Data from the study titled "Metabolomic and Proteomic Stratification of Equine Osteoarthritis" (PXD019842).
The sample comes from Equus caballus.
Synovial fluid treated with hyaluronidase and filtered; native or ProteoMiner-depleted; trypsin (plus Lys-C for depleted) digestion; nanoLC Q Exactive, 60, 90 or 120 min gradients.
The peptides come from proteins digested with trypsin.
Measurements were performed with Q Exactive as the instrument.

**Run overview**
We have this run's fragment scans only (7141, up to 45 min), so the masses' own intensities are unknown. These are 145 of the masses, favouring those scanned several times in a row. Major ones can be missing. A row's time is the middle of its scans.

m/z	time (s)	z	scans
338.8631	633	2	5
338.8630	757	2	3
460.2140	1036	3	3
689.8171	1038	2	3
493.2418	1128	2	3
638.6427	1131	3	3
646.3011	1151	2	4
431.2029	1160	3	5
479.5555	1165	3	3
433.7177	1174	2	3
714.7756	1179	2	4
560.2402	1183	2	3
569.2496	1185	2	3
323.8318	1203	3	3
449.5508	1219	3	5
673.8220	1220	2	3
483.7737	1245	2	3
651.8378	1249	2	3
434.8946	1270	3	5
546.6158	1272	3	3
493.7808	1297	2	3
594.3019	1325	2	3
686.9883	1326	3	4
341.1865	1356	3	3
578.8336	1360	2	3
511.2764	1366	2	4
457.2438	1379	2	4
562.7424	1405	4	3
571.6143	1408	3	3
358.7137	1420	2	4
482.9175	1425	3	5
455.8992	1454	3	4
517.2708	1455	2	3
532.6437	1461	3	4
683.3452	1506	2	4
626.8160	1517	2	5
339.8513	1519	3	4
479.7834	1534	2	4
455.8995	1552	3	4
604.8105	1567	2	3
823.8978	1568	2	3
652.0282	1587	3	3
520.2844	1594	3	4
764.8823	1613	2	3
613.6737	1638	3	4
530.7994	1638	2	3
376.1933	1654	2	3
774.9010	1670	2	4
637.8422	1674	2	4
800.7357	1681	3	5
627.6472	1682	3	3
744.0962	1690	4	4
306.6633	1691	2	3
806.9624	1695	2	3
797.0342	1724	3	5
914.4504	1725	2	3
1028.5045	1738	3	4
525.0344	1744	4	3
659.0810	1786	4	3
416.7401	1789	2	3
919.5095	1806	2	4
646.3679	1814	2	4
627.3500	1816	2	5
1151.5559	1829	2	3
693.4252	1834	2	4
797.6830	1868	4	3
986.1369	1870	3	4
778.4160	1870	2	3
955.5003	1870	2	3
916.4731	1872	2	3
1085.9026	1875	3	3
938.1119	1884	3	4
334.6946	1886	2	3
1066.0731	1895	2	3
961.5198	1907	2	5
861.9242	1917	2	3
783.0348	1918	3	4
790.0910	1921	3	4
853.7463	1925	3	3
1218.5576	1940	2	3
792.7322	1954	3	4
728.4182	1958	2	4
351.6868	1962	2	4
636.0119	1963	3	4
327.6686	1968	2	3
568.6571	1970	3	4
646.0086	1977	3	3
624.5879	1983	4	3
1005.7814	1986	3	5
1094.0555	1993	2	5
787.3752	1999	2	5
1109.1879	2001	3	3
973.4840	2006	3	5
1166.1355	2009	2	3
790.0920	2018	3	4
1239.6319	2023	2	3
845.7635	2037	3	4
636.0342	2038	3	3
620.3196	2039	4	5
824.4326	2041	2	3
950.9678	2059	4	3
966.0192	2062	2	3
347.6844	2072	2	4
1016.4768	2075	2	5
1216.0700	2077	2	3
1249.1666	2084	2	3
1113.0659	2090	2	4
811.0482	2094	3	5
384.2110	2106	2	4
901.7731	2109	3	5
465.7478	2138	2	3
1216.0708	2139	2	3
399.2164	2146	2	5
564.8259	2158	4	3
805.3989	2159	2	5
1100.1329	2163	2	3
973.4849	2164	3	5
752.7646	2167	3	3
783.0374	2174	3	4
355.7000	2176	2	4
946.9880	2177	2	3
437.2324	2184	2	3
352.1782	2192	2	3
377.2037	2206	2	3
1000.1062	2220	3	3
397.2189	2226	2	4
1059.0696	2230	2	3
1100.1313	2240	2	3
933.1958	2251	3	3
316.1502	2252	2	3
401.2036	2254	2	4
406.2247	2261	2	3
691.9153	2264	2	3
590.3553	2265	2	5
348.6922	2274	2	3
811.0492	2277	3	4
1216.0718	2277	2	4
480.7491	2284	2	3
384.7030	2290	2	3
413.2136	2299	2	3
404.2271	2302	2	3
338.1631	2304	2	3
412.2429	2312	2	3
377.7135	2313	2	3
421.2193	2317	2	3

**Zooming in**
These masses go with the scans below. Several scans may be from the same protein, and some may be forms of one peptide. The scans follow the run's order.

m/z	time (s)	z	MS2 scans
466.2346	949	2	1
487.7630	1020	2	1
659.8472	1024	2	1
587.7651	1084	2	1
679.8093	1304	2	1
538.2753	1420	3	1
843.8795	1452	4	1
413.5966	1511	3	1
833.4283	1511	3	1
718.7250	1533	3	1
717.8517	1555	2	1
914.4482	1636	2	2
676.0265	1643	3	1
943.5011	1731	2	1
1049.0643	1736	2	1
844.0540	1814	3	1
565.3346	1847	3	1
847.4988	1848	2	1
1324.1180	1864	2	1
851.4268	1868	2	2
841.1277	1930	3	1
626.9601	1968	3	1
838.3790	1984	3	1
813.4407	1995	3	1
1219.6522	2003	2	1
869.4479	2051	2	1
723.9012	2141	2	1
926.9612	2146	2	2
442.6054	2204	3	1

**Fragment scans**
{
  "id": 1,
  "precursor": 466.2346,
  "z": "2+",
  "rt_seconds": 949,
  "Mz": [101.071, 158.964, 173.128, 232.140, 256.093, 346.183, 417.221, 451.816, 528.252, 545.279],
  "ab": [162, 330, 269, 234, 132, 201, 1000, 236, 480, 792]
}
Suggested sequence: EGSLQANGR
Match probability: 99%
From: Ceruloplasmin (CP, F6PQ46)
Interpreted peaks: 101.071 (imm. Q) | 232.140 (y2) | 256.093 (b3-18) | 346.183 (y3) | 417.221 (y4) | 528.252 (y5-17) | 545.279 (y5)

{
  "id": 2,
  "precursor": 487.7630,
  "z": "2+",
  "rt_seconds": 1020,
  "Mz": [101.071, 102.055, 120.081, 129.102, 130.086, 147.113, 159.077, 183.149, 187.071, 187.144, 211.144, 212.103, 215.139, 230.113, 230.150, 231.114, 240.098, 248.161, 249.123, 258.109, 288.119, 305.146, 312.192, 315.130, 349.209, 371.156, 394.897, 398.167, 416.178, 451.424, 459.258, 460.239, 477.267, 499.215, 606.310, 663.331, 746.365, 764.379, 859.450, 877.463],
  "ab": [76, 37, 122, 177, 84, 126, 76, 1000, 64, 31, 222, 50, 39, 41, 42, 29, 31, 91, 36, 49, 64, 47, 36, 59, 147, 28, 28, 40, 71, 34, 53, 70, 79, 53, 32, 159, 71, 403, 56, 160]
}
Suggested sequence: PLTGEQTTK
Match probability: 99%
From: Fibronectin (FN1, Q28377)
Interpreted peaks: 101.071 (imm. Q) | 102.055 (imm. E) | 129.102 (y1-18) | 130.086 (y1-17) | 147.113 (y1) | 159.077 (int(TG)) | 183.149 (a2) | 187.071 (int(GE)) | 187.144 (int(LT-28)) | 211.144 (b2) | 212.103 (int(QT-18)) | 215.139 (int(LT)) | 230.113 (int(QT)) | 230.150 (y2-18) | 240.098 (int(EQ-18)) | 248.161 (y2) | 258.109 (int(EQ)) | 288.119 (int(TGE)) | 312.192 (b3) | 315.130 (int(GEQ)) | 349.209 (y3) | 416.178 (int(TGEQ)) | 459.258 (y4-18) | 460.239 (y4-17) | 477.267 (y4) | 606.310 (y5) | 663.331 (y6) | 746.365 (y7-18) | 764.379 (y7) | 859.450 (y8-18) | 877.463 (y8)

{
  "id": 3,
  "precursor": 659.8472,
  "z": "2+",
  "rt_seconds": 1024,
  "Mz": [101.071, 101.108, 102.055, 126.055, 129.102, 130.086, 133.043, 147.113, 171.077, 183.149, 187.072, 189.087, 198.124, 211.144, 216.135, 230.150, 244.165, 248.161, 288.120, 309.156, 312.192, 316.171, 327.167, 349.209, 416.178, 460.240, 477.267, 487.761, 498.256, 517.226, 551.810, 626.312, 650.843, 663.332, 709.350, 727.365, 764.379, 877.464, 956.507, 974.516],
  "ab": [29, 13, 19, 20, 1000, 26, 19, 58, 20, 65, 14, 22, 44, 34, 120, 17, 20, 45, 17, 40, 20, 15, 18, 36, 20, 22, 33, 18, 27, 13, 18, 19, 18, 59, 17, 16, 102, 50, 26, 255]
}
Against scan 2, this peptide measures about 344.17 Da heavier. The peaks in common include that scan's y1, y2, y3, y4, y6, y7 and y8.
Suggested sequence: ESKPLTGEQTTK
Match probability: 99%
From: Fibronectin (FN1, Q28377)
Interpreted peaks: 101.071 (imm. Q) | 101.108 (imm. K) | 102.055 (a1) | 129.102 (y1-18) | 130.086 (y1-17) | 147.113 (y1) | 189.087 (a2) | 230.150 (y2-18) | 248.161 (y2) | 288.120 (int(TGE)) | 312.192 (int(PLT)) | 327.167 (b3-18) | 349.209 (y3) | 416.178 (int(TGEQ)) | 460.240 (y4-17) | 477.267 (y4) | 487.761 (y9^2+) | 498.256 (int(PLTGE)) | 551.810 (y10^2+) | 626.312 (int(PLTGEQ)) | 650.843 (precursor-18^2+) | 663.332 (y6) | 764.379 (y7) | 877.464 (y8) | 956.507 (y9-18) | 974.516 (y9)

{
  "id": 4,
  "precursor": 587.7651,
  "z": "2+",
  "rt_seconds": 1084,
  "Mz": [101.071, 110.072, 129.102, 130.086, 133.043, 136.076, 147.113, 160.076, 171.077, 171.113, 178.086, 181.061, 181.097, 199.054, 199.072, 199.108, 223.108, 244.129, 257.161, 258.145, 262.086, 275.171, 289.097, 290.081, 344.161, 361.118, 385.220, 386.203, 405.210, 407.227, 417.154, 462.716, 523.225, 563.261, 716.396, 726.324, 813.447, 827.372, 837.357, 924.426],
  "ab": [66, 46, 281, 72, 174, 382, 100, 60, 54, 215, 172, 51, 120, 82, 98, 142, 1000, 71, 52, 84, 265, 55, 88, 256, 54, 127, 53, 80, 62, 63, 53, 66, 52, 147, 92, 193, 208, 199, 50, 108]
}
Suggested sequence: SYPTYC[Carbamidomethyl]QQK
Match probability: 99%
From: Complement factor I (CFI, A0A9L0RE17)
Interpreted peaks: 101.071 (imm. Q) | 129.102 (y1-18) | 130.086 (y1-17) | 133.043 (imm. C(cam)) | 136.076 (imm. Y) | 147.113 (y1) | 171.113 (int(PT-28)) | 181.097 (int(PT-18)) | 199.108 (int(PT)) | 223.108 (a2) | 257.161 (y2-18) | 258.145 (y2-17) | 275.171 (y2) | 289.097 (int(C[Carbamidomethyl]Q)) | 385.220 (y3-18) | 386.203 (y3-17) | 417.154 (int(C[Carbamidomethyl]QQ)) | 462.716 (y7^2+) | 563.261 (y4) | 726.324 (y5) | 827.372 (y6) | 924.426 (y7)
Probably mixed in: C[Carbamidomethyl]EAPPTISNGK, 2+, precursor 587.28. Ions: 290.081 (b2) | 361.118 (b3) | 405.210 (y4) | 716.396 (y7) | 813.447 (y8)

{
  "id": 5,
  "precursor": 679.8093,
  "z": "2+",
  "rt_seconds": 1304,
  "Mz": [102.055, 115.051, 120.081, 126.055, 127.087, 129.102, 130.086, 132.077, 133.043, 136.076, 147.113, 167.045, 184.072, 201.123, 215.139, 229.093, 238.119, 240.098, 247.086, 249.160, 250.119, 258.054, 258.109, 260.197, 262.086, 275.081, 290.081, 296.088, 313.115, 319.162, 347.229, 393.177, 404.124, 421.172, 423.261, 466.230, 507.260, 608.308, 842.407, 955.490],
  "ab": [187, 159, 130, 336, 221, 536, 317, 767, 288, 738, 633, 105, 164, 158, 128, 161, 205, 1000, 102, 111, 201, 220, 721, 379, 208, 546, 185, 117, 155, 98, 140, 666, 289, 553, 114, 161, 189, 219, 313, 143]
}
Suggested sequence: NC[Carbamidomethyl]ELYATC[Carbamidomethyl]SIK
Match probability: 99%
From: Coagulation factor IX (F9, F6RFT9)
Interpreted peaks: 102.055 (imm. E) | 129.102 (y1-18) | 130.086 (y1-17) | 133.043 (imm. C(cam)) | 136.076 (imm. Y) | 147.113 (y1) | 247.086 (a2) | 258.054 (b2-17) | 260.197 (y2) | 275.081 (b2) | 347.229 (y3) | 404.124 (b3) | 507.260 (y4) | 608.308 (y5) | 842.407 (y7) | 955.490 (y8)

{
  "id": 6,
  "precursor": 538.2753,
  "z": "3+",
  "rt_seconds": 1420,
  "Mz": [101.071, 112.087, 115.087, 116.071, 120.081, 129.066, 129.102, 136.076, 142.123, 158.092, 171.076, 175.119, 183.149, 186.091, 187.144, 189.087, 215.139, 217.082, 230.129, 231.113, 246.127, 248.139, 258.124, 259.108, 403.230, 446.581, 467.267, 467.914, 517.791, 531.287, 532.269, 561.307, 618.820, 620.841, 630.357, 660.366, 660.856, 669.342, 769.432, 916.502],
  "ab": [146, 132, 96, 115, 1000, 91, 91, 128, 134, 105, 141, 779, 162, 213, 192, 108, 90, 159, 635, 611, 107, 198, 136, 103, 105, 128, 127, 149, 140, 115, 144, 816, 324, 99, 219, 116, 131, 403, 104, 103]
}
Suggested sequence: QFTDSTFRVQVER
Match probability: 99%
From: Ceruloplasmin (CP, F6PQ46)
Interpreted peaks: 101.071 (a1) | 112.087 (imm. R-17) | 120.081 (imm. F) | 158.092 (y1-17) | 171.076 (int(ST-18)) | 175.119 (y1) | 189.087 (int(ST)) | 217.082 (int(TD)) | 248.139 (a2) | 258.124 (b2-18) | 259.108 (b2-17) | 403.230 (y3) | 467.267 (y7^2+) | 517.791 (y8^2+) | 531.287 (y4) | 532.269 (precursor-18^3+) | 561.307 (y9^2+) | 618.820 (y10^2+) | 630.357 (y5) | 669.342 (y11^2+) | 769.432 (y6-17) | 916.502 (y7-17)

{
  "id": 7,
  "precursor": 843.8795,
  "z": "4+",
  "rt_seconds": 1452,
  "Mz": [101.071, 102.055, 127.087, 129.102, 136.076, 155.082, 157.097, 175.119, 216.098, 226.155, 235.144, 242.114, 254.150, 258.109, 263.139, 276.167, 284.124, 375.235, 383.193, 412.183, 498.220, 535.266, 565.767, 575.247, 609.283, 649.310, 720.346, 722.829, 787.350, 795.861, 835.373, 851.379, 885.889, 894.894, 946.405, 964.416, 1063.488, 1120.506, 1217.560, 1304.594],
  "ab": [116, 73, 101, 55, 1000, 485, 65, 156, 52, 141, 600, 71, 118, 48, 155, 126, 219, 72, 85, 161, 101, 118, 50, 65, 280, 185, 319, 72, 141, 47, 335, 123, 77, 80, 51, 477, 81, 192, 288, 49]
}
Suggested sequence: VYPGEQYTYVMH[Carbamidomethyl]ASQEQSPGVEDANC[Carbamidomethyl]VTR
Match probability: 20%
Lower-ranked matches: [Carbamidomethyl]-VYPGEQYTYVMHASQEQSPGVEDANC[Carbamidomethyl]VTR (confidence 5%)
These differ only in where the modification sits.
From: Ceruloplasmin (CP, F6PQ46), if the peptide is right
Interpreted peaks (best match): 101.071 (imm. Q) | 102.055 (imm. E) | 127.087 (int(PG-28)) | 129.102 (int(GV-28)) | 136.076 (imm. Y) | 155.082 (int(PG)) | 157.097 (int(GV)) | 175.119 (y1) | 216.098 (int(SQ)) | 235.144 (a2) | 242.114 (int(SPG)) | 254.150 (int(PGV)) | 258.109 (int(EQ)) | 263.139 (b2) | 276.167 (y2) | 284.124 (int(PGE)) | 375.235 (y3) | 383.193 (int(PGVE)) | 412.183 (int(PGEQ)) | 498.220 (int(PGVED)) | 535.266 (y4) | 575.247 (int(PGEQY)) | 609.283 (y11^2+) | 649.310 (y5) | 720.346 (y6) | 835.373 (y7) | 946.405 (y8-18) | 964.416 (y8) | 1063.488 (y9) | 1120.506 (y10) | 1217.560 (y11) | 1304.594 (y12)

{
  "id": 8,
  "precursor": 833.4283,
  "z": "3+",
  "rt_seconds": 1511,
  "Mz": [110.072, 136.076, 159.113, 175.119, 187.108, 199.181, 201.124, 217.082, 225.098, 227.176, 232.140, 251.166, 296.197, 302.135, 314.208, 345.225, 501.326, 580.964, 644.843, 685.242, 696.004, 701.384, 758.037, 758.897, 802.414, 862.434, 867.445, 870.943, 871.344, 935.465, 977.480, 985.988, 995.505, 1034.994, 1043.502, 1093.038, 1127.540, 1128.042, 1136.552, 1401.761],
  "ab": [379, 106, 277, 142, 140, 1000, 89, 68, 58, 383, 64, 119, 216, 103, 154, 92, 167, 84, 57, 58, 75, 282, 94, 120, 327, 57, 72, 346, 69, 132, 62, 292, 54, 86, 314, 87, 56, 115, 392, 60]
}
Suggested sequence: LISVDTEHSDIYLQNGPDRIGR
Match probability: 99%
From: Ceruloplasmin (CP, F6PQ46)
Interpreted peaks: 110.072 (imm. H) | 136.076 (imm. Y) | 159.113 (int(SV-28)) | 175.119 (y1) | 187.108 (int(SV)) | 199.181 (a2) | 201.124 (int(IS)) | 217.082 (int(DT)) | 225.098 (int(HS)) | 227.176 (b2) | 232.140 (y2) | 251.166 (y4^2+) | 296.197 (b3-18) | 302.135 (int(SVD)) | 314.208 (b3) | 345.225 (y3) | 501.326 (y4) | 644.843 (y11^2+) | 701.384 (y12^2+) | 758.037 (y20^3+) | 758.897 (y13^2+) | 802.414 (y14^2+) | 862.434 (y15-17^2+) | 867.445 (y8-17) | 870.943 (y15^2+) | 935.465 (y16^2+) | 977.480 (y17-17^2+) | 985.988 (y17^2+) | 995.505 (y9-17) | 1034.994 (y18-17^2+) | 1043.502 (y18^2+) | 1093.038 (y19^2+) | 1127.540 (y20-18^2+) | 1128.042 (y20-17^2+) | 1136.552 (y20^2+) | 1401.761 (y12)

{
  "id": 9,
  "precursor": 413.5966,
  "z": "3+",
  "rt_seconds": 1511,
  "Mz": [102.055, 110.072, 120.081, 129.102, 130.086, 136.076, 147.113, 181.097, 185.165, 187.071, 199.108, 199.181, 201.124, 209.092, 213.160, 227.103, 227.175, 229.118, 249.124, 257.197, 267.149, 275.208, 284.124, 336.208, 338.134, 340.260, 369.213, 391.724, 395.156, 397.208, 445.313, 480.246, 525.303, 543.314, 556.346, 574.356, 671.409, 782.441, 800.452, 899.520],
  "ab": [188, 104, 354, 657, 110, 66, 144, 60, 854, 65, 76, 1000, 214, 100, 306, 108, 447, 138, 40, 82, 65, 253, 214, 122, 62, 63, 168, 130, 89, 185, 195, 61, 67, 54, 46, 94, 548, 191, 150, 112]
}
Suggested sequence: LLLVEPEGIKK
Match probability: 99%
From: Alpha-2-macroglobulin (A2M, F6QAD8)
Interpreted peaks: 102.055 (imm. E) | 129.102 (y1-18) | 130.086 (y1-17) | 147.113 (y1) | 185.165 (int(LV-28)) | 187.071 (int(EG)) | 199.108 (int(EP-28)) | 199.181 (a2) | 201.124 (int(VE-28)) | 209.092 (int(EP-18)) | 213.160 (int(LV)) | 227.103 (int(EP)) | 227.175 (b2) | 229.118 (int(VE)) | 257.197 (y2-18) | 275.208 (y2) | 284.124 (int(PEG)) | 336.208 (y6^2+) | 340.260 (b3) | 391.724 (y7-18^2+) | 397.208 (int(PEGI)) | 445.313 (y4) | 525.303 (int(PEGIK)) | 556.346 (y5-18) | 574.356 (y5) | 671.409 (y6) | 782.441 (y7-18) | 800.452 (y7) | 899.520 (y8)

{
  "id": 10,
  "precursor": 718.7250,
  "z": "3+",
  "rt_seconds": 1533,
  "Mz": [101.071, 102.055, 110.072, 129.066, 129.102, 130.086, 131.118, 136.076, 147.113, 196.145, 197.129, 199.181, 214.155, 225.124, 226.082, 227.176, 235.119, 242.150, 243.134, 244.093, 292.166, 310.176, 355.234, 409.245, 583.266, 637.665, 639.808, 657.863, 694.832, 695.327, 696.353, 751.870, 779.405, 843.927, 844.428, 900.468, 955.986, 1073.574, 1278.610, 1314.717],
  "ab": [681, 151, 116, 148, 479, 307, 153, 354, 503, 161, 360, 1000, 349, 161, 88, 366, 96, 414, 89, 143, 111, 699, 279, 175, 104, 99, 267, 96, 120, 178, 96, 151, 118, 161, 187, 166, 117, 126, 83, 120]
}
Suggested sequence: ILQIENEGAIHREEIVYK
Match probability: 99%
From: C4a anaphylatoxin (LOC100059239, A0A9L0R7H5)
Interpreted peaks: 101.071 (imm. Q) | 102.055 (imm. E) | 110.072 (imm. H) | 129.066 (int(GA)) | 129.102 (y1-18) | 130.086 (y1-17) | 136.076 (imm. Y) | 147.113 (y1) | 199.181 (a2) | 214.155 (int(LQ-28)) | 225.124 (int(IE-18)) | 226.082 (int(EN-18)) | 227.176 (b2) | 242.150 (int(LQ)) | 243.134 (int(IE)) | 244.093 (int(EN)) | 292.166 (y2-18) | 310.176 (y2) | 355.234 (b3) | 409.245 (y3) | 657.863 (y11^2+) | 779.405 (y13^2+) | 843.927 (y14^2+) | 844.428 (y14^2+ isotope) | 900.468 (y15^2+) | 955.986 (y16-17^2+) | 1073.574 (y8) | 1314.717 (y11)

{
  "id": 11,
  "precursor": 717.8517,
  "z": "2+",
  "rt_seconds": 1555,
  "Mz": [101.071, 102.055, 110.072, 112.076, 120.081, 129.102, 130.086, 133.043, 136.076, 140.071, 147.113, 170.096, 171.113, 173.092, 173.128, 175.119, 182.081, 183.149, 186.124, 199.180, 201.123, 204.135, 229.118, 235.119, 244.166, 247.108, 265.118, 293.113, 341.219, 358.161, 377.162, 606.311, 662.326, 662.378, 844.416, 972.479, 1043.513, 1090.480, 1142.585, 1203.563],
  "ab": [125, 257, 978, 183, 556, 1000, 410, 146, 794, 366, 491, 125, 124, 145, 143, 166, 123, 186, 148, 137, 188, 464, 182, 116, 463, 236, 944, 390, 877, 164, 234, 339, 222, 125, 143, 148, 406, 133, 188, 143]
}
Suggested sequence: EYVAQFEASALGK plus a sodium ion in place of a proton (+21.982 Da), site not determined
Match probability: 90%
From: Apolipoprotein A-I (APOA1, A0A9L0RR06)
Interpreted peaks: 101.071 (imm. Q) | 102.055 (a1) | 120.081 (imm. F) | 129.102 (y1-18) | 130.086 (y1-17) | 136.076 (imm. Y) | 147.113 (y1) | 171.113 (int(VA)) | 186.124 (y2-18) | 204.135 (y2) | 265.118 (a2) | 293.113 (b2) | 844.416 (y8) | 972.479 (y9) | 1043.513 (y10) | 1142.585 (y11)

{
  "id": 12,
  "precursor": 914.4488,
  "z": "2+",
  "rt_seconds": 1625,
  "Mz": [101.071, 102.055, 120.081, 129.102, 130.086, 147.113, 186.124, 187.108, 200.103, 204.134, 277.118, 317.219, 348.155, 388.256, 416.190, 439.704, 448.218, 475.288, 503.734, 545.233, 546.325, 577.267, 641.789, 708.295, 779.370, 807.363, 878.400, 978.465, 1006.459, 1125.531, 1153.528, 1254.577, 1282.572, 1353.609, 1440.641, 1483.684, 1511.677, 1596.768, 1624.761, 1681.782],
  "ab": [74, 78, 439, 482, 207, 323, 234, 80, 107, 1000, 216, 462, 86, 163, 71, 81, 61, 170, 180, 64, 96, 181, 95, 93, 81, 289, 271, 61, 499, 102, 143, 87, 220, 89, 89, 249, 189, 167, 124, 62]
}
Suggested sequence: DSGREYVAQFEASALGK
Match probability: 99%
From: Apolipoprotein A-I (APOA1, A0A9L0RR06)
Interpreted peaks: 101.071 (imm. Q) | 102.055 (imm. E) | 120.081 (imm. F) | 129.102 (y1-18) | 130.086 (y1-17) | 147.113 (y1) | 186.124 (y2-18) | 187.108 (y2-17) | 200.103 (int(AQ)) | 204.134 (y2) | 277.118 (int(FE)) | 317.219 (y3) | 348.155 (int(FEA)) | 388.256 (y4) | 416.190 (b4) | 439.704 (b8^2+) | 475.288 (y5) | 503.734 (b9^2+) | 545.233 (b5) | 546.325 (y6) | 577.267 (b10^2+) | 641.789 (b11^2+) | 708.295 (b6) | 779.370 (a7) | 807.363 (b7) | 878.400 (b8) | 978.465 (a9) | 1006.459 (b9) | 1125.531 (a10) | 1153.528 (b10) | 1254.577 (a11) | 1282.572 (b11) | 1353.609 (b12) | 1440.641 (b13) | 1483.684 (a14) | 1511.677 (b14) | 1596.768 (a15) | 1624.761 (b15) | 1681.782 (b16)

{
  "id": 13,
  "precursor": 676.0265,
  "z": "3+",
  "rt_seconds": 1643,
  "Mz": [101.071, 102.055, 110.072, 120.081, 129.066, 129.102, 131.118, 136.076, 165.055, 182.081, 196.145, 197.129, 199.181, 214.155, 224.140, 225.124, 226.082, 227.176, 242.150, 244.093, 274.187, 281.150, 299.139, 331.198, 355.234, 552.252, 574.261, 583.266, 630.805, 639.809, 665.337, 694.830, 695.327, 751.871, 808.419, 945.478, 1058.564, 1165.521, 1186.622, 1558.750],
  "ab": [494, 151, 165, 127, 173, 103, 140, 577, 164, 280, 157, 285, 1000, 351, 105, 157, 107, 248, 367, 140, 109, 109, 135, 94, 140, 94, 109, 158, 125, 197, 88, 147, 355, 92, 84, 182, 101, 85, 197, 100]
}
Against scan 10, this peptide measures about 128.10 Da lighter. The peaks in common include scan 10's b2 and b3. Moved by the same mass: scan 10's y2 to 182.081 (y1 here), y3 to 281.150 (y2 here), y8 to 945.478 (y7 here), y11 to 1186.622 (y10 here).
Suggested sequence: ILQIENEGAIHREEIVY
Match probability: 99%
From: C4a anaphylatoxin (LOC100059239, A0A9L0R7H5)
Interpreted peaks: 101.071 (imm. Q) | 102.055 (imm. E) | 110.072 (imm. H) | 136.076 (imm. Y) | 182.081 (y1) | 199.181 (a2) | 227.176 (b2) | 242.150 (int(GAI)) | 281.150 (y2) | 355.234 (b3) | 552.252 (int(HREE)) | 808.419 (y6) | 945.478 (y7) | 1058.564 (y8) | 1186.622 (y10) | 1558.750 (y13)

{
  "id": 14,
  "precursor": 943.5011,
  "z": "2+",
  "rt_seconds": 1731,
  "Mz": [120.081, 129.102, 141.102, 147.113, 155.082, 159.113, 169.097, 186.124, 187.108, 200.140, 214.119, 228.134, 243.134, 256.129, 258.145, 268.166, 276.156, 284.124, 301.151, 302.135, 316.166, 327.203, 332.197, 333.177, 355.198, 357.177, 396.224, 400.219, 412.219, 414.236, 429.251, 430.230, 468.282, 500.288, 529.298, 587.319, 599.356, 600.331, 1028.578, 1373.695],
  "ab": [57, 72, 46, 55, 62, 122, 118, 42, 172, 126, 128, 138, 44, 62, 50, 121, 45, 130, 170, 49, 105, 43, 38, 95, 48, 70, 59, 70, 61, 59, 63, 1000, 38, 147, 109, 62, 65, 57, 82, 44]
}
Suggested sequence: VSVNLEESPAFLAVPGEK
Match probability: 99%
From: Alpha-2-macroglobulin (A2M, F6RI47)
Interpreted peaks: 120.081 (imm. F) | 129.102 (y1-18) | 147.113 (y1) | 155.082 (int(PG)) | 159.113 (a2) | 169.097 (b2-18) | 186.124 (int(VN-28)) | 187.108 (b2) | 200.140 (int(NL-28)) | 214.119 (int(VN)) | 228.134 (int(NL)) | 243.134 (int(LE)) | 256.129 (int(SPA)) | 258.145 (y2-18) | 268.166 (b3-18) | 276.156 (y2) | 284.124 (int(PGE)) | 301.151 (int(SVN)) | 316.166 (int(PAF)) | 327.203 (int(VNL)) | 332.197 (int(AFL)) | 333.177 (y3) | 357.177 (int(NLE)) | 400.219 (b4) | 412.219 (y4-18) | 414.236 (int(SVNL)) | 429.251 (int(PAFL)) | 430.230 (y4) | 500.288 (int(PAFLA)) | 529.298 (y5) | 599.356 (int(PAFLAV)) | 600.331 (y6) | 1028.578 (y10) | 1373.695 (y13)

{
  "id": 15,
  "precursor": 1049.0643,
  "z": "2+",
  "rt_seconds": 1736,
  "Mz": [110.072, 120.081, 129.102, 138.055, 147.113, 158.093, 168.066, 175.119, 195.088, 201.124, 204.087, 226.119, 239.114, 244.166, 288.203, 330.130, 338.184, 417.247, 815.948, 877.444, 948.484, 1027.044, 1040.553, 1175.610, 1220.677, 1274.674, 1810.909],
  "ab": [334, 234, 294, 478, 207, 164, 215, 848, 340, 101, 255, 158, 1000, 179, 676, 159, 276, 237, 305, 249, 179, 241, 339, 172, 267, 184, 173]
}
Suggested sequence: THVESLRVNLAPFSEELR
Match probability: 99%
From: Apolipoprotein A-I (APOA1, A0A9L0RR06)
Interpreted peaks: 110.072 (imm. H) | 120.081 (imm. F) | 158.093 (y1-17) | 175.119 (y1) | 201.124 (int(SL)) | 239.114 (b2) | 288.203 (y2) | 338.184 (b3) | 417.247 (y3) | 815.948 (y14^2+) | 877.444 (y7) | 948.484 (y8) | 1040.553 (precursor-17^2+) | 1175.610 (y10) | 1220.677 (b11) | 1274.674 (y11)

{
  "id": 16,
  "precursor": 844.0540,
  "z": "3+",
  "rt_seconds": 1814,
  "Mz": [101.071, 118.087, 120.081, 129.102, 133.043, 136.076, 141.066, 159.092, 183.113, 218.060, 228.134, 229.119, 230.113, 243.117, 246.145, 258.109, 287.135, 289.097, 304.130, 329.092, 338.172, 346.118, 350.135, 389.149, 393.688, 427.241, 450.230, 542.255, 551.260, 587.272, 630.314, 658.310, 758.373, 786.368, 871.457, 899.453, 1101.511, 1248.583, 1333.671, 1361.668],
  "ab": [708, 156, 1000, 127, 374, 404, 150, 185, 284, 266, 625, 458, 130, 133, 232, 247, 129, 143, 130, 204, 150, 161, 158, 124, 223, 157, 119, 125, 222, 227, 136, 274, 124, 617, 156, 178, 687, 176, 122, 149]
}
Suggested sequence: QRAAC[Carbamidomethyl]AQLSDFLQEYGTQGC[Carbamidomethyl]QV
Match probability: 90%
From: C4a anaphylatoxin (LOC100059239, A0A9L0R7H5)
Interpreted peaks: 101.071 (a1) | 118.087 (y1) | 120.081 (imm. F) | 133.043 (imm. C(cam)) | 136.076 (imm. Y) | 218.060 (int(GC[Carbamidomethyl])) | 228.134 (y2-18) | 229.119 (y2-17) | 230.113 (int(TQ)) | 246.145 (y2) | 258.109 (int(QE)) | 287.135 (int(GTQ)) | 289.097 (int(C[Carbamidomethyl]Q)) | 346.118 (int(QGC[Carbamidomethyl])) | 350.135 (int(SDF)) | 389.149 (y3-17) | 393.688 (b7^2+) | 427.241 (b4) | 450.230 (b8^2+) | 542.255 (b10-18^2+) | 551.260 (b10^2+) | 587.272 (b5) | 630.314 (a6) | 658.310 (b6) | 758.373 (a7) | 786.368 (b7) | 871.457 (a8) | 899.453 (b8) | 1101.511 (b10) | 1248.583 (b11) | 1333.671 (a12) | 1361.668 (b12)

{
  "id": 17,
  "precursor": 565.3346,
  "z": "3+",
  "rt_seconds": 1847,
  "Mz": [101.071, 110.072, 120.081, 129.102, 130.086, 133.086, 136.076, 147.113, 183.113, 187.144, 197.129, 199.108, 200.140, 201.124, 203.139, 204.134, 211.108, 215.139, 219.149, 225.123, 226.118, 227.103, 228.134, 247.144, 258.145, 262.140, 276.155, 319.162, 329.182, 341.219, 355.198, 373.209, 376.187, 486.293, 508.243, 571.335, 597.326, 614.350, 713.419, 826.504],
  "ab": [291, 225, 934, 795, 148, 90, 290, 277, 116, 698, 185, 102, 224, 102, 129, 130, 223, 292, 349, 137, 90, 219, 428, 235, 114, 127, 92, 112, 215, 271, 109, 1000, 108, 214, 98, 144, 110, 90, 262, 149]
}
Suggested sequence: TLNLAQNLLVQLPEK
Match probability: 99%
From: Carboxypeptidase N subunit 2 (CPN2, A0A9L0SFU2)
Interpreted peaks: 101.071 (imm. Q) | 129.102 (y1-18) | 130.086 (y1-17) | 147.113 (y1) | 187.144 (a2) | 197.129 (b2-18) | 215.139 (b2) | 258.145 (y2-18) | 276.155 (y2) | 329.182 (b3) | 341.219 (int(LNL)) | 355.198 (y3-18) | 373.209 (y3) | 486.293 (y4) | 597.326 (y5-17) | 614.350 (y5) | 713.419 (y6) | 826.504 (y7)

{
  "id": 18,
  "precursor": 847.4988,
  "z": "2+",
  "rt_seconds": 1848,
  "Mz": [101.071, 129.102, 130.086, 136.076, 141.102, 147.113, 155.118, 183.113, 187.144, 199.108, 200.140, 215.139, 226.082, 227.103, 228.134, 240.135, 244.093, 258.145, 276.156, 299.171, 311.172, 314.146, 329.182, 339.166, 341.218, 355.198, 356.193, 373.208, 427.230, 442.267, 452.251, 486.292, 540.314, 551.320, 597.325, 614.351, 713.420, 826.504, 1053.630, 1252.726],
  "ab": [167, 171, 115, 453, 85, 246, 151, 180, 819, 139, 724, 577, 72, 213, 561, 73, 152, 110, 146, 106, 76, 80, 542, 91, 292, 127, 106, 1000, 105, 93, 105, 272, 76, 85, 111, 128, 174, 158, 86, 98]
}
Same neutral mass as scan 17, in a different charge state and at about the same time. The peaks in common include scan 17's b3, y1, y2, y3, y4, y5, y6 and y7.
Suggested sequence: TLNLAQNLLVQLPEK
Match probability: 99%
From: Carboxypeptidase N subunit 2 (CPN2, A0A9L0SFU2)
Interpreted peaks: 101.071 (imm. Q) | 129.102 (y1-18) | 130.086 (y1-17) | 147.113 (y1) | 187.144 (a2) | 199.108 (int(PE-28)) | 200.140 (int(LN-28)) | 215.139 (b2) | 227.103 (int(PE)) | 228.134 (int(LN)) | 258.145 (y2-18) | 276.156 (y2) | 299.171 (int(NLA)) | 311.172 (b3-18) | 314.146 (int(AQN)) | 329.182 (b3) | 341.218 (int(LNL)) | 355.198 (y3-18) | 356.193 (int(QNL)) | 373.208 (y3) | 427.230 (int(NLAQ)) | 442.267 (b4) | 486.292 (y4) | 597.325 (y5-17) | 614.351 (y5) | 713.420 (y6) | 826.504 (y7) | 1053.630 (y9) | 1252.726 (y11)

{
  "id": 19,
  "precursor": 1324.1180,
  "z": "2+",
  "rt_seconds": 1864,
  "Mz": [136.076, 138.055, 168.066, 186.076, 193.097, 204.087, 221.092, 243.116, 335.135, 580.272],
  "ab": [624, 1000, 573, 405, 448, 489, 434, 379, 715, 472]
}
Suggested sequence: GYNVETDASIILGQEQDSFGGGFDK
Match probability: 60%
From: Pentraxin family member (CRP, F6PZG1), if the peptide is right
Interpreted peaks: 136.076 (imm. Y) | 193.097 (a2) | 221.092 (b2) | 335.135 (b3) | 580.272 (y6)

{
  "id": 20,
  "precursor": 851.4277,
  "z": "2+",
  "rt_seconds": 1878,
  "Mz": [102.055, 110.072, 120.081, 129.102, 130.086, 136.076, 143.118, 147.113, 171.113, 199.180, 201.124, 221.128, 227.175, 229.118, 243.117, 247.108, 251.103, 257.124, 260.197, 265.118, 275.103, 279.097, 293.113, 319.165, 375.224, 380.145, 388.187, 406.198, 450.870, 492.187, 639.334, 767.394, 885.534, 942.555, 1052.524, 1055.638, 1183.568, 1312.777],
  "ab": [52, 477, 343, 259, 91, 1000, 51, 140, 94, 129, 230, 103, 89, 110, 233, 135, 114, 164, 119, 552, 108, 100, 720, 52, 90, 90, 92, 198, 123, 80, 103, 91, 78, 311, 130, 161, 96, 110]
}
Suggested sequence: EYLIMGLDGATYDLK
Match probability: 99%
From: C4a anaphylatoxin (LOC100059239, A0A9L0R7H5)
Interpreted peaks: 102.055 (a1) | 129.102 (y1-18) | 130.086 (y1-17) | 136.076 (imm. Y) | 143.118 (int(GL-28)) | 147.113 (y1) | 171.113 (int(GL)) | 199.180 (int(LI-28)) | 201.124 (int(LD-28)) | 227.175 (int(LI)) | 229.118 (int(LD)) | 251.103 (int(YD-28)) | 260.197 (y2) | 265.118 (a2) | 275.103 (b2-18) | 279.097 (int(YD)) | 293.113 (b2) | 375.224 (y3) | 380.145 (int(TYD)) | 388.187 (b3-18) | 406.198 (b3) | 639.334 (y5) | 767.394 (y7) | 1052.524 (y10) | 1183.568 (y11)

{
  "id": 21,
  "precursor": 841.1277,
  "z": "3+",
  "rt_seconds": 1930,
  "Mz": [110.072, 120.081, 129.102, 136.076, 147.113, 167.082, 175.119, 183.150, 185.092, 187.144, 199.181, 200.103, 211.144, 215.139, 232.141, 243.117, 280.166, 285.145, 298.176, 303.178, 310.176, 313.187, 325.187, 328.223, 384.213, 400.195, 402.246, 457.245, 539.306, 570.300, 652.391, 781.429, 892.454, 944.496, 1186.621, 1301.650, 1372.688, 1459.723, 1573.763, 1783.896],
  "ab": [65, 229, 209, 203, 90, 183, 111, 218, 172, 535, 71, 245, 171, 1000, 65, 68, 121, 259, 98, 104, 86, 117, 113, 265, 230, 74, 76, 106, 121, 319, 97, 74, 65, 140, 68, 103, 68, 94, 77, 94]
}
Suggested sequence: TLILPSLPLNSADEIYELHVAGR
Match probability: 99%
From: CD109 antigen (CD109, A0A3Q2H3X2)
Interpreted peaks: 110.072 (imm. H) | 136.076 (imm. Y) | 167.082 (int(PS-18)) | 175.119 (y1) | 183.150 (int(LP-28)) | 185.092 (int(PS)) | 187.144 (a2) | 211.144 (int(LP)) | 215.139 (b2) | 232.141 (y2) | 280.166 (int(LPS-18)) | 298.176 (int(LPS)) | 303.178 (y3) | 325.187 (int(PLN)) | 328.223 (b3) | 402.246 (y4) | 539.306 (y5) | 652.391 (y6) | 781.429 (y7) | 892.454 (y16^2+) | 944.496 (y8) | 1186.621 (y10) | 1301.650 (y11) | 1372.688 (y12) | 1459.723 (y13) | 1573.763 (y14) | 1783.896 (y16)

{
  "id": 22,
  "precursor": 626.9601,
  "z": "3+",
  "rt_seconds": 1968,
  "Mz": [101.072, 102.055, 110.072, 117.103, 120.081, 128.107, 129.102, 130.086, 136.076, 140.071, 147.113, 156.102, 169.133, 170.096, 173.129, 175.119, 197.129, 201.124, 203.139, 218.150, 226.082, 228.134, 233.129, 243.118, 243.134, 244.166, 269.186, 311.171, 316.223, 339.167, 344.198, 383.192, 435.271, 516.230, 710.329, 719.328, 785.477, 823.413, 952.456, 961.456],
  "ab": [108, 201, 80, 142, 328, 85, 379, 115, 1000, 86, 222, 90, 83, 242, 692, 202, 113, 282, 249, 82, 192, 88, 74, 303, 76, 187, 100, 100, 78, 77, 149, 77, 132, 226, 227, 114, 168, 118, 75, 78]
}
Suggested sequence: EEGTLAYYEIC[Carbamidomethyl]DFLR
Match probability: 90%
From: Chitinase-3-like protein 1 (CHI3L1, A0A3Q2LG11)
Interpreted peaks: 102.055 (a1) | 120.081 (imm. F) | 136.076 (imm. Y) | 175.119 (y1) | 435.271 (y3) | 710.329 (y5) | 823.413 (y6) | 952.456 (y7)

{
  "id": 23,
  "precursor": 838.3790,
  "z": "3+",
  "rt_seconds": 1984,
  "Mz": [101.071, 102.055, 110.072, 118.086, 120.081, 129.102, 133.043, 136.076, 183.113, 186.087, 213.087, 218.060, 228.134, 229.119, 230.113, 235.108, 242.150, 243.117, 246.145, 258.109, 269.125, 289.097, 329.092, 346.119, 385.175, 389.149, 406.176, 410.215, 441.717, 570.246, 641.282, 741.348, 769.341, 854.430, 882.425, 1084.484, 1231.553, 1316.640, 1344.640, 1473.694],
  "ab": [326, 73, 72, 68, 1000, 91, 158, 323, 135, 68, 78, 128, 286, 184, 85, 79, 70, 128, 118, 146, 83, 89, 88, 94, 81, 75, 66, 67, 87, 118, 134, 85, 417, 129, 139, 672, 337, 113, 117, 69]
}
Against scan 16, the neutral mass is about 17.03 Da lighter. Recurring here: that scan's y1 and y2. Moved by the same mass, divided by the ion's charge: that scan's b4 to 410.215, b5 to 570.246, b6 to 641.282, b7 to 769.341, b7^2+ to 385.175.
Suggested sequence: [Gln->pyro-Glu]-QRAAC[Carbamidomethyl]AQLSDFLQEYGTQGC[Carbamidomethyl]QV
Match probability: 99%
From: C4a anaphylatoxin (LOC100059239, A0A9L0R7H5)
Interpreted peaks: 101.071 (imm. Q) | 102.055 (imm. E) | 118.086 (y1) | 120.081 (imm. F) | 133.043 (imm. C(cam)) | 136.076 (imm. Y) | 186.087 (int(QG)) | 218.060 (int(GC[Carbamidomethyl])) | 228.134 (y2-18) | 229.119 (y2-17) | 230.113 (int(TQ)) | 242.150 (int(QL)) | 246.145 (y2) | 258.109 (int(QE)) | 289.097 (int(C[Carbamidomethyl]Q)) | 346.119 (int(QGC[Carbamidomethyl])) | 385.175 (b7^2+) | 389.149 (y3-17) | 406.176 (y3) | 410.215 (b4) | 441.717 (b8^2+) | 570.246 (b5) | 641.282 (b6) | 741.348 (a7) | 769.341 (b7) | 854.430 (a8) | 882.425 (b8) | 1084.484 (b10) | 1231.553 (b11) | 1316.640 (a12) | 1344.640 (b12)

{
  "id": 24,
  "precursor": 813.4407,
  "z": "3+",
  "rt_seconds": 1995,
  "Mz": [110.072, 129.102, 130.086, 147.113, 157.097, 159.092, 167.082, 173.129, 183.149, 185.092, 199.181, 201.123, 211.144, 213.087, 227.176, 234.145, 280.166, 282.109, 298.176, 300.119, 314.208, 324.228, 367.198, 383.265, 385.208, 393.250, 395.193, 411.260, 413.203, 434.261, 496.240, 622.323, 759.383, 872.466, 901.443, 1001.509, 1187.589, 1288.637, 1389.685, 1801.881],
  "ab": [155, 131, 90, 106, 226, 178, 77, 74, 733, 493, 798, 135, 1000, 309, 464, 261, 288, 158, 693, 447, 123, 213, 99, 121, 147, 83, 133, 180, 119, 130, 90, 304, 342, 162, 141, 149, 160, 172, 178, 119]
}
Suggested sequence: LLSPLLPDSLTTWEIHGMSLSK
Match probability: 99%
From: C4a anaphylatoxin (LOC100059239, A0A9L0R7H5)
Interpreted peaks: 110.072 (imm. H) | 129.102 (y1-18) | 130.086 (y1-17) | 147.113 (y1) | 157.097 (int(SP-28)) | 159.092 (imm. W) | 167.082 (int(SP-18)) | 173.129 (int(LS-28)) | 183.149 (int(PL-28)) | 185.092 (int(SP)) | 199.181 (a2) | 201.123 (int(LS)) | 211.144 (int(PL)) | 213.087 (int(PD)) | 227.176 (b2) | 234.145 (y2) | 280.166 (int(LSP-18)) | 282.109 (int(PDS-18)) | 298.176 (int(LSP)) | 300.119 (int(PDS)) | 314.208 (b3) | 324.228 (int(PLL)) | 383.265 (a4) | 393.250 (b4-18) | 411.260 (b4) | 413.203 (int(LPDS)) | 434.261 (y4) | 622.323 (y6) | 759.383 (y7) | 872.466 (y8) | 901.443 (y16^2+) | 1001.509 (y9) | 1187.589 (y10) | 1288.637 (y11) | 1389.685 (y12) | 1801.881 (y16)

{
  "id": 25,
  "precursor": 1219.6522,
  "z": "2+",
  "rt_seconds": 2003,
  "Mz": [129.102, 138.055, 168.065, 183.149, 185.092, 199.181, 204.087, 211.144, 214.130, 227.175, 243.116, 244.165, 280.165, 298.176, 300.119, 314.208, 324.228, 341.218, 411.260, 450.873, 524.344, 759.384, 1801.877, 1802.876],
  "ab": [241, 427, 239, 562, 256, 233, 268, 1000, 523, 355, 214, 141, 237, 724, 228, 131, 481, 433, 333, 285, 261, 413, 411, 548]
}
Same neutral mass as scan 24, in a different charge state and at about the same time. Recurring here: that scan's b2, b3, b4, y7 and y16.
Suggested sequence: LLSPLLPDSLTTWEIHGMSLSK
Match probability: 90%
From: C4a anaphylatoxin (LOC100059239, A0A9L0R7H5)
Interpreted peaks: 129.102 (y1-18) | 199.181 (a2) | 227.175 (b2) | 280.165 (int(LSP-18)) | 298.176 (int(LSP)) | 300.119 (int(PDS)) | 314.208 (b3) | 324.228 (int(PLL)) | 411.260 (b4) | 524.344 (b5) | 759.384 (y7) | 1801.877 (y16) | 1802.876 (y16 isotope)

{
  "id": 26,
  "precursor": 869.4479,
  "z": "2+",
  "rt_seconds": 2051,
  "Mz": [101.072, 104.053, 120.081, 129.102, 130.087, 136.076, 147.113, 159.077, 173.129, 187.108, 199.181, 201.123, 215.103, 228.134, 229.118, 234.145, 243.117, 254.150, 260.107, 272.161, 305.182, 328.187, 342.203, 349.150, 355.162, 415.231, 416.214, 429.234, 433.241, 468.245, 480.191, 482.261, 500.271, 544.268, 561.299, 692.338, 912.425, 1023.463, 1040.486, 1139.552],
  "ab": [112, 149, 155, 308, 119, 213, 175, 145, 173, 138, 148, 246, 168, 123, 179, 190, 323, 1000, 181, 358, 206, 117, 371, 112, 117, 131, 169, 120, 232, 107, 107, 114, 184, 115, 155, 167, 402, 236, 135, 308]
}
Suggested sequence: ASLLDVVQGYMQQASK
Match probability: 99%
From: Apolipoprotein C-III (APOC3, P0DN28)
Interpreted peaks: 101.072 (imm. Q) | 104.053 (imm. M) | 129.102 (y1-18) | 130.087 (y1-17) | 136.076 (imm. Y) | 147.113 (y1) | 159.077 (b2) | 173.129 (int(SL-28)) | 187.108 (int(DV-28)) | 201.123 (int(SL)) | 215.103 (int(DV)) | 228.134 (int(VQ)) | 229.118 (int(LD)) | 234.145 (y2) | 254.150 (b3-18) | 260.107 (int(MQ)) | 272.161 (b3) | 305.182 (y3) | 328.187 (int(LDV)) | 342.203 (int(LLD)) | 349.150 (int(QGY)) | 415.231 (y4-18) | 416.214 (y4-17) | 429.234 (int(SLLD)) | 433.241 (y4) | 480.191 (int(QGYM)) | 482.261 (b5-18) | 500.271 (b5) | 544.268 (y5-17) | 561.299 (y5) | 692.338 (y6) | 912.425 (y8) | 1023.463 (y9-17) | 1040.486 (y9) | 1139.552 (y10)

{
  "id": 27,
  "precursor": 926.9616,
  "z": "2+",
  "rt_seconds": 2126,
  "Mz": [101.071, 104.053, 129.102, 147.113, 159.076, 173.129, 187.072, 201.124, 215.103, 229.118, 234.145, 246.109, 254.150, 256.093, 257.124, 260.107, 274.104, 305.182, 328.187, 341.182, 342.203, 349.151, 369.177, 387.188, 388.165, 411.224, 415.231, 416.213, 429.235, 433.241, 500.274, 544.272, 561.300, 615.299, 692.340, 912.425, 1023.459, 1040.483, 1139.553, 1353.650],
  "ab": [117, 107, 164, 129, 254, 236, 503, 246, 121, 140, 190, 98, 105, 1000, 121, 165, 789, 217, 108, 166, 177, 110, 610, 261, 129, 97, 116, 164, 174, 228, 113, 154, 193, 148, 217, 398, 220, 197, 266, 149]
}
Relative to scan 26, this peptide measures about 115.03 Da heavier. Shared peaks include scan 26's y2, y3, y4, y5, y6, y8, y9 and y10. Shifted by that mass: scan 26's b2 to 274.104 (b3 here), b3 to 387.188 (b4 here), b5 to 615.299 (b6 here).
Suggested sequence: DASLLDVVQGYMQQASK
Match probability: 99%
From: Apolipoprotein C-III (APOC3, P0DN28)
Interpreted peaks: 101.071 (imm. Q) | 104.053 (imm. M) | 129.102 (y1-18) | 147.113 (y1) | 159.076 (a2) | 173.129 (int(SL-28)) | 187.072 (b2) | 201.124 (int(SL)) | 215.103 (int(DV)) | 229.118 (int(LD)) | 234.145 (y2) | 246.109 (a3) | 256.093 (b3-18) | 257.124 (int(QQ)) | 260.107 (int(MQ)) | 274.104 (b3) | 305.182 (y3) | 328.187 (int(LDV)) | 342.203 (int(LLD)) | 349.151 (int(QGY)) | 369.177 (b4-18) | 387.188 (b4) | 388.165 (int(MQQ)) | 415.231 (y4-18) | 416.213 (y4-17) | 429.235 (int(SLLD)) | 433.241 (y4) | 500.274 (b5) | 544.272 (y5-17) | 561.300 (y5) | 615.299 (b6) | 692.340 (y6) | 912.425 (y8) | 1023.459 (y9-17) | 1040.483 (y9) | 1139.553 (y10) | 1353.650 (y12)

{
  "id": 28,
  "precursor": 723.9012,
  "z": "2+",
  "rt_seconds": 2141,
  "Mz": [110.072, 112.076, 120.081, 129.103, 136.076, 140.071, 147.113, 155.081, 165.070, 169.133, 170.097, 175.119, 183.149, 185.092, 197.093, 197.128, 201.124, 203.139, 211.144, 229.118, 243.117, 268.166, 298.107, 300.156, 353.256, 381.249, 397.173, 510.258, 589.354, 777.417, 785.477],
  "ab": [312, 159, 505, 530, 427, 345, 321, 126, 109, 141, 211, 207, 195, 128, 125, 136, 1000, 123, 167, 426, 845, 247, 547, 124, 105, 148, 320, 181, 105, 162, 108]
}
Suggested sequence: DIASGLIGPLIVC[Trioxidation]K
Match probability: 90%
From: Ceruloplasmin (CP, F6PQ46)
Interpreted peaks: 129.103 (y1-18) | 147.113 (y1) | 201.124 (a2) | 229.118 (b2) | 268.166 (int(IGP)) | 298.107 (y2) | 300.156 (b3) | 381.249 (int(LIGP)) | 397.173 (y3) | 510.258 (y4) | 777.417 (y7)

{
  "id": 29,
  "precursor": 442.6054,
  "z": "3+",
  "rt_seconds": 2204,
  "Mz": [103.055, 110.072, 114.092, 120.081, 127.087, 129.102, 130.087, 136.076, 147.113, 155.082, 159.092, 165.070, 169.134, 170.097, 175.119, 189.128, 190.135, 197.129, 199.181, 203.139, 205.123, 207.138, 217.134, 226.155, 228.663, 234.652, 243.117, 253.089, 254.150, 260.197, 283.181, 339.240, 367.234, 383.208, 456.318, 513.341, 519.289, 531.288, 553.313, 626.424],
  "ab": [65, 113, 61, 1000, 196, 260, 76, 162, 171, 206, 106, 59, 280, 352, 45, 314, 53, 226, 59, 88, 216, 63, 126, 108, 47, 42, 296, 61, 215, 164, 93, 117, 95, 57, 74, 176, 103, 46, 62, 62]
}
Suggested sequence: PVWLGFLGPVIK
Match probability: 99%
From: Ceruloplasmin (CP, F6PQ46)
Interpreted peaks: 120.081 (imm. F) | 127.087 (int(GP-28)) | 129.102 (y1-18) | 130.087 (y1-17) | 147.113 (y1) | 155.082 (int(GP)) | 159.092 (imm. W) | 169.134 (a2) | 197.129 (b2) | 228.663 (y4^2+) | 254.150 (int(GPV)) | 260.197 (y2) | 367.234 (int(LGPV)) | 383.208 (b3) | 456.318 (y4) | 513.341 (y5) | 553.313 (b5) | 626.424 (y6)

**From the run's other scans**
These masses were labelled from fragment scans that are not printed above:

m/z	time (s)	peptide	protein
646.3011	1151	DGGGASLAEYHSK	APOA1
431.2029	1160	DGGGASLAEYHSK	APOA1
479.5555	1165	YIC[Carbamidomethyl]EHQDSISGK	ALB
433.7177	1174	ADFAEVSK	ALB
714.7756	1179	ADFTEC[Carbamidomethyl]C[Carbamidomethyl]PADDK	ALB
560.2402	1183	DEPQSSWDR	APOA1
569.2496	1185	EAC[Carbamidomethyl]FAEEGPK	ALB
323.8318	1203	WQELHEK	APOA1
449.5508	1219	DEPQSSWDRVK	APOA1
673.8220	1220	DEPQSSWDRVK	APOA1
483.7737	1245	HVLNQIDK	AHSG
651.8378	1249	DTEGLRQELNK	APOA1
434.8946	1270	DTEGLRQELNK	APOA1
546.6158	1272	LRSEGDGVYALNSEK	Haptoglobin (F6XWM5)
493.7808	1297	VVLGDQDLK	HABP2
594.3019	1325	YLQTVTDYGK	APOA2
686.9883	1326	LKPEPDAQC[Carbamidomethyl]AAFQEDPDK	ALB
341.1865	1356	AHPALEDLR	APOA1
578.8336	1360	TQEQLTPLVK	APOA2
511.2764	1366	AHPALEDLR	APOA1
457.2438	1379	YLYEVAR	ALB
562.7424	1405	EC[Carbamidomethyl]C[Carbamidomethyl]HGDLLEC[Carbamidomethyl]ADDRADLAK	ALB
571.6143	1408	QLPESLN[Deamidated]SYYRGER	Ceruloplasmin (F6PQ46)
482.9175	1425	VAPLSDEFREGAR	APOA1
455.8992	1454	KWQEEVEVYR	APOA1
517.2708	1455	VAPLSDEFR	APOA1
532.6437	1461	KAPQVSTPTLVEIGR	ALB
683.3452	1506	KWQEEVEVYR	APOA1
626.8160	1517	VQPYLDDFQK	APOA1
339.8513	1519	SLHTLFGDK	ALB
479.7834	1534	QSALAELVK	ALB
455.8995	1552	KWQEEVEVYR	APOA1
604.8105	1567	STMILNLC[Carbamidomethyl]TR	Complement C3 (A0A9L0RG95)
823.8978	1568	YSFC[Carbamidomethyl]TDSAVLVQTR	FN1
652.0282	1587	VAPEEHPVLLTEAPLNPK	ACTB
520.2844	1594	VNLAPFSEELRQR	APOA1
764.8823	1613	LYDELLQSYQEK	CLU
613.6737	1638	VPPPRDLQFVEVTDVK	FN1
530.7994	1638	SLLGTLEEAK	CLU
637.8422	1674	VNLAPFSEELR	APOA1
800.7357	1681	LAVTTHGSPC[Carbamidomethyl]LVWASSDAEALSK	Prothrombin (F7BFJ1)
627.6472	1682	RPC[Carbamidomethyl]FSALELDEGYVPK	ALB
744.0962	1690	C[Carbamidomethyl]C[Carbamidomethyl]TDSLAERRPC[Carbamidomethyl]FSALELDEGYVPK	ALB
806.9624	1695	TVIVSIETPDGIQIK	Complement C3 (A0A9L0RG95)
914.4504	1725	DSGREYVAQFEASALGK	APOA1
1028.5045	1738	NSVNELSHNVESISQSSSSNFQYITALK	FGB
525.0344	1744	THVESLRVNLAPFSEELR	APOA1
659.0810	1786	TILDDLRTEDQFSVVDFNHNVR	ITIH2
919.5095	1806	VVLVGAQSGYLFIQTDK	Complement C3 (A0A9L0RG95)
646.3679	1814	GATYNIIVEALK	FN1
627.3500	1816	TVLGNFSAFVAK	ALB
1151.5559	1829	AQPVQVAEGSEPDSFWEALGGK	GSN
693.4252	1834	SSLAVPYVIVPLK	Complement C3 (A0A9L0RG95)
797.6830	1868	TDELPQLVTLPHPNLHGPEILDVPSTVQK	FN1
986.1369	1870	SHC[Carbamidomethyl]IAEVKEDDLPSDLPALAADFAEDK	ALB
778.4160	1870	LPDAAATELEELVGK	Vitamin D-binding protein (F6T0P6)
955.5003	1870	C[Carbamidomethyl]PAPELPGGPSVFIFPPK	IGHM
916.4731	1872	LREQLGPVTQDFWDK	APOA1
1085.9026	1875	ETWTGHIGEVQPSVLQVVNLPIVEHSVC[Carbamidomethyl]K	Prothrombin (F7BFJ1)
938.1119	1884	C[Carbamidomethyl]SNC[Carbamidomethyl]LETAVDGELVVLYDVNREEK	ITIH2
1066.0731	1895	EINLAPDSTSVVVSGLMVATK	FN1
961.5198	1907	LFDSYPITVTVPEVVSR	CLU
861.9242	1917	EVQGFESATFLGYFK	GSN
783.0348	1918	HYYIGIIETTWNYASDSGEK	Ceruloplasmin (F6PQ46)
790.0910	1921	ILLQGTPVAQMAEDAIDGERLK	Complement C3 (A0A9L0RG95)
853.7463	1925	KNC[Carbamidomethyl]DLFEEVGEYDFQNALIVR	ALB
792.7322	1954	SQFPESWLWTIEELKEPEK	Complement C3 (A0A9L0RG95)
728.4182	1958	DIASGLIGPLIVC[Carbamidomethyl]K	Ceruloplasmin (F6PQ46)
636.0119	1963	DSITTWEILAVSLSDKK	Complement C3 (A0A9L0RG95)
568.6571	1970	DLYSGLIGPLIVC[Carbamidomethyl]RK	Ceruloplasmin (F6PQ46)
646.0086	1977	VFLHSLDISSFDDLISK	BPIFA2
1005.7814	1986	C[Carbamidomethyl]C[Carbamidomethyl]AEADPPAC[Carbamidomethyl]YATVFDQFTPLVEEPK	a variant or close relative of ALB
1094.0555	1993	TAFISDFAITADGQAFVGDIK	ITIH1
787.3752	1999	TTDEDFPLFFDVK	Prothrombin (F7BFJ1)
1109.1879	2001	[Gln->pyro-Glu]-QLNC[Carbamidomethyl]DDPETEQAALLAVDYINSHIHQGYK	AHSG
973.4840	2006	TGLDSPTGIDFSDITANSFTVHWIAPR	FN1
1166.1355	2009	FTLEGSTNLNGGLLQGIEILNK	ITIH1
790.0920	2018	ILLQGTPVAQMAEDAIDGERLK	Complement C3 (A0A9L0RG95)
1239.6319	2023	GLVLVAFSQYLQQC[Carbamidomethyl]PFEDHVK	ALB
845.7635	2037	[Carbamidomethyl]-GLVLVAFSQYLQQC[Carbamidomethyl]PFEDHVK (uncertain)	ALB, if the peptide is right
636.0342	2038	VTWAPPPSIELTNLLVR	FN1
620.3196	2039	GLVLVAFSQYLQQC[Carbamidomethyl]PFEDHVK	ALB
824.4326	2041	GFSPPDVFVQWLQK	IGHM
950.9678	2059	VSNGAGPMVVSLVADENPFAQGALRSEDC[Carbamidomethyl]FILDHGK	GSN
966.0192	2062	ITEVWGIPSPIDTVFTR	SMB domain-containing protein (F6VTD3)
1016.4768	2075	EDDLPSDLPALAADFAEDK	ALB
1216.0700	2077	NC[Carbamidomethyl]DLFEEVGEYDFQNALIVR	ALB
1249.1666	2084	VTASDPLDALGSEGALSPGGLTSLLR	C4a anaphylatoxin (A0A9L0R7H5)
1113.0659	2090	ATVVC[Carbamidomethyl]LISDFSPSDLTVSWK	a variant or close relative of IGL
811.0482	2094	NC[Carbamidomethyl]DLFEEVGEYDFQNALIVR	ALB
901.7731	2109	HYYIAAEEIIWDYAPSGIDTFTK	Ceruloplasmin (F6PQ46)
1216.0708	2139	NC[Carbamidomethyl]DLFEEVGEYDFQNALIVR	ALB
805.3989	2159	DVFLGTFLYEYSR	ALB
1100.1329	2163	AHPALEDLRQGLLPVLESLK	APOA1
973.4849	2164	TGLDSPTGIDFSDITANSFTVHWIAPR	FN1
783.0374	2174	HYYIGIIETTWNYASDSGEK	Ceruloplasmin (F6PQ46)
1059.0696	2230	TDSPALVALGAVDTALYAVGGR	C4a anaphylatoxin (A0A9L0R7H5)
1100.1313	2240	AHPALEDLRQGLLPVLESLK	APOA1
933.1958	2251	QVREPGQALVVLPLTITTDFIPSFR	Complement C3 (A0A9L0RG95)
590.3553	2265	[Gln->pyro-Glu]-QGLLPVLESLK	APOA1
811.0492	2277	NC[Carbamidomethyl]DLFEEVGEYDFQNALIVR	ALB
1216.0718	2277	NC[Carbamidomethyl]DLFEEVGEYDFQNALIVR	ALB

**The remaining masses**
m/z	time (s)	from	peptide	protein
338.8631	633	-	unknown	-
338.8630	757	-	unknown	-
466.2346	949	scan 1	EGSLQANGR	Ceruloplasmin (F6PQ46)
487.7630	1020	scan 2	PLTGEQTTK	FN1
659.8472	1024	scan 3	ESKPLTGEQTTK	FN1
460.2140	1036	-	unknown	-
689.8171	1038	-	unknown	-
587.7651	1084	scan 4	SYPTYC[Carbamidomethyl]QQK	CFI
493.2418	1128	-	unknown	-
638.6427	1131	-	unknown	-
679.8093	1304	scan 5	NC[Carbamidomethyl]ELYATC[Carbamidomethyl]SIK	Coagulation factor IX (F6RFT9)
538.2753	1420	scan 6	QFTDSTFRVQVER	Ceruloplasmin (F6PQ46)
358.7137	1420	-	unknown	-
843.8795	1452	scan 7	VYPGEQYTYVMH[Carbamidomethyl]ASQEQSPGVEDANC[Carbamidomethyl]VTR (only a guess)	Ceruloplasmin (F6PQ46), if the peptide is right
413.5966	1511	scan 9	LLLVEPEGIKK	A2M
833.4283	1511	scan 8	LISVDTEHSDIYLQNGPDRIGR	Ceruloplasmin (F6PQ46)
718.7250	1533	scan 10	ILQIENEGAIHREEIVYK	C4a anaphylatoxin (A0A9L0R7H5)
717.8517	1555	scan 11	EYVAQFEASALGK plus a sodium ion in place of a proton (+21.982 Da), site not determined	APOA1
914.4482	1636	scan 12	DSGREYVAQFEASALGK	APOA1
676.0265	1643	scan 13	ILQIENEGAIHREEIVY	C4a anaphylatoxin (A0A9L0R7H5)
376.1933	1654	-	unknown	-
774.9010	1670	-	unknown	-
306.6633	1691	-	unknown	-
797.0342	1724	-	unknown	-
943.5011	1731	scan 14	VSVNLEESPAFLAVPGEK	A2M
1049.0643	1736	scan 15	THVESLRVNLAPFSEELR	APOA1
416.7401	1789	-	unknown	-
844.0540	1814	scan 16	QRAAC[Carbamidomethyl]AQLSDFLQEYGTQGC[Carbamidomethyl]QV	C4a anaphylatoxin (A0A9L0R7H5)
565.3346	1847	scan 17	TLNLAQNLLVQLPEK	CPN2
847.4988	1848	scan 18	TLNLAQNLLVQLPEK	CPN2
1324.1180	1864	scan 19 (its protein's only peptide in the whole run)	GYNVETDASIILGQEQDSFGGGFDK (uncertain)	CRP, if the peptide is right (rests on one peptide)
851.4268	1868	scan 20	EYLIMGLDGATYDLK	C4a anaphylatoxin (A0A9L0R7H5)
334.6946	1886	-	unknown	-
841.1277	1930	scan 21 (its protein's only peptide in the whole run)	TLILPSLPLNSADEIYELHVAGR	CD109 (rests on one peptide)
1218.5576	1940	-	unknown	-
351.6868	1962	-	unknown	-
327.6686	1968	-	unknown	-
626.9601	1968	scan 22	EEGTLAYYEIC[Carbamidomethyl]DFLR	CHI3L1
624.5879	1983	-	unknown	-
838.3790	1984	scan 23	[Gln->pyro-Glu]-QRAAC[Carbamidomethyl]AQLSDFLQEYGTQGC[Carbamidomethyl]QV	C4a anaphylatoxin (A0A9L0R7H5)
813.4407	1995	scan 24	LLSPLLPDSLTTWEIHGMSLSK	C4a anaphylatoxin (A0A9L0R7H5)
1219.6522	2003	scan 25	LLSPLLPDSLTTWEIHGMSLSK	C4a anaphylatoxin (A0A9L0R7H5)
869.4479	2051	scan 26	ASLLDVVQGYMQQASK	APOC3
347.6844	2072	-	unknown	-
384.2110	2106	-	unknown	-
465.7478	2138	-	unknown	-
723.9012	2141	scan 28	DIASGLIGPLIVC[Trioxidation]K	Ceruloplasmin (F6PQ46)
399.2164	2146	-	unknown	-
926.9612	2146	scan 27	DASLLDVVQGYMQQASK	APOC3
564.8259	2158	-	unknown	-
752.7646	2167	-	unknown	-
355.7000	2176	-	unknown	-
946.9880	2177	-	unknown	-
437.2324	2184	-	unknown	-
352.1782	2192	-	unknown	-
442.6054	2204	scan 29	PVWLGFLGPVIK	Ceruloplasmin (F6PQ46)
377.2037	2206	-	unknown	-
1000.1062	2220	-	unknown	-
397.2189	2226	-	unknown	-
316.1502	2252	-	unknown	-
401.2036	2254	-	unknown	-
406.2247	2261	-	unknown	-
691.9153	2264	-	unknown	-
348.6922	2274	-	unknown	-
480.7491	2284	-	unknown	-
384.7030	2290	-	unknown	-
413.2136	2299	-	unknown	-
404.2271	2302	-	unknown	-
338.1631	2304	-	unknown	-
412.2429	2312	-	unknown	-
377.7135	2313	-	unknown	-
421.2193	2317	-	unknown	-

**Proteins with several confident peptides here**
- Scans 1, 6, 8, 28 and 29: 5 peptides of Ceruloplasmin (CP, F6PQ46). These scans cover residues 43-64, 86-97, 187-200, 561-569 and 786-798 of its 1066 residues. Scan 7 may belong here too.
- Scans 2 and 3: 2 peptides of Fibronectin (FN1, Q28377). These scans cover residues 985-996 of its 2477 residues.
- Scans 10, 13, 16, 20, 23, 24 and 25: 5 peptides of C4a anaphylatoxin (LOC100059239, A0A9L0R7H5). These scans cover residues 794-815, 930-947, 1682-1696 and 1723-1744 of its 1744 residues.
- Scans 11, 12 and 15: 3 peptides of Apolipoprotein A-I (APOA1, A0A9L0RR06). These scans cover residues 47-63 and 162-179 of its 251 residues.
- Scans 26 and 27: 2 peptides of Apolipoprotein C-III (APOC3, P0DN28). These scans cover residues 23-39 of its 97 residues.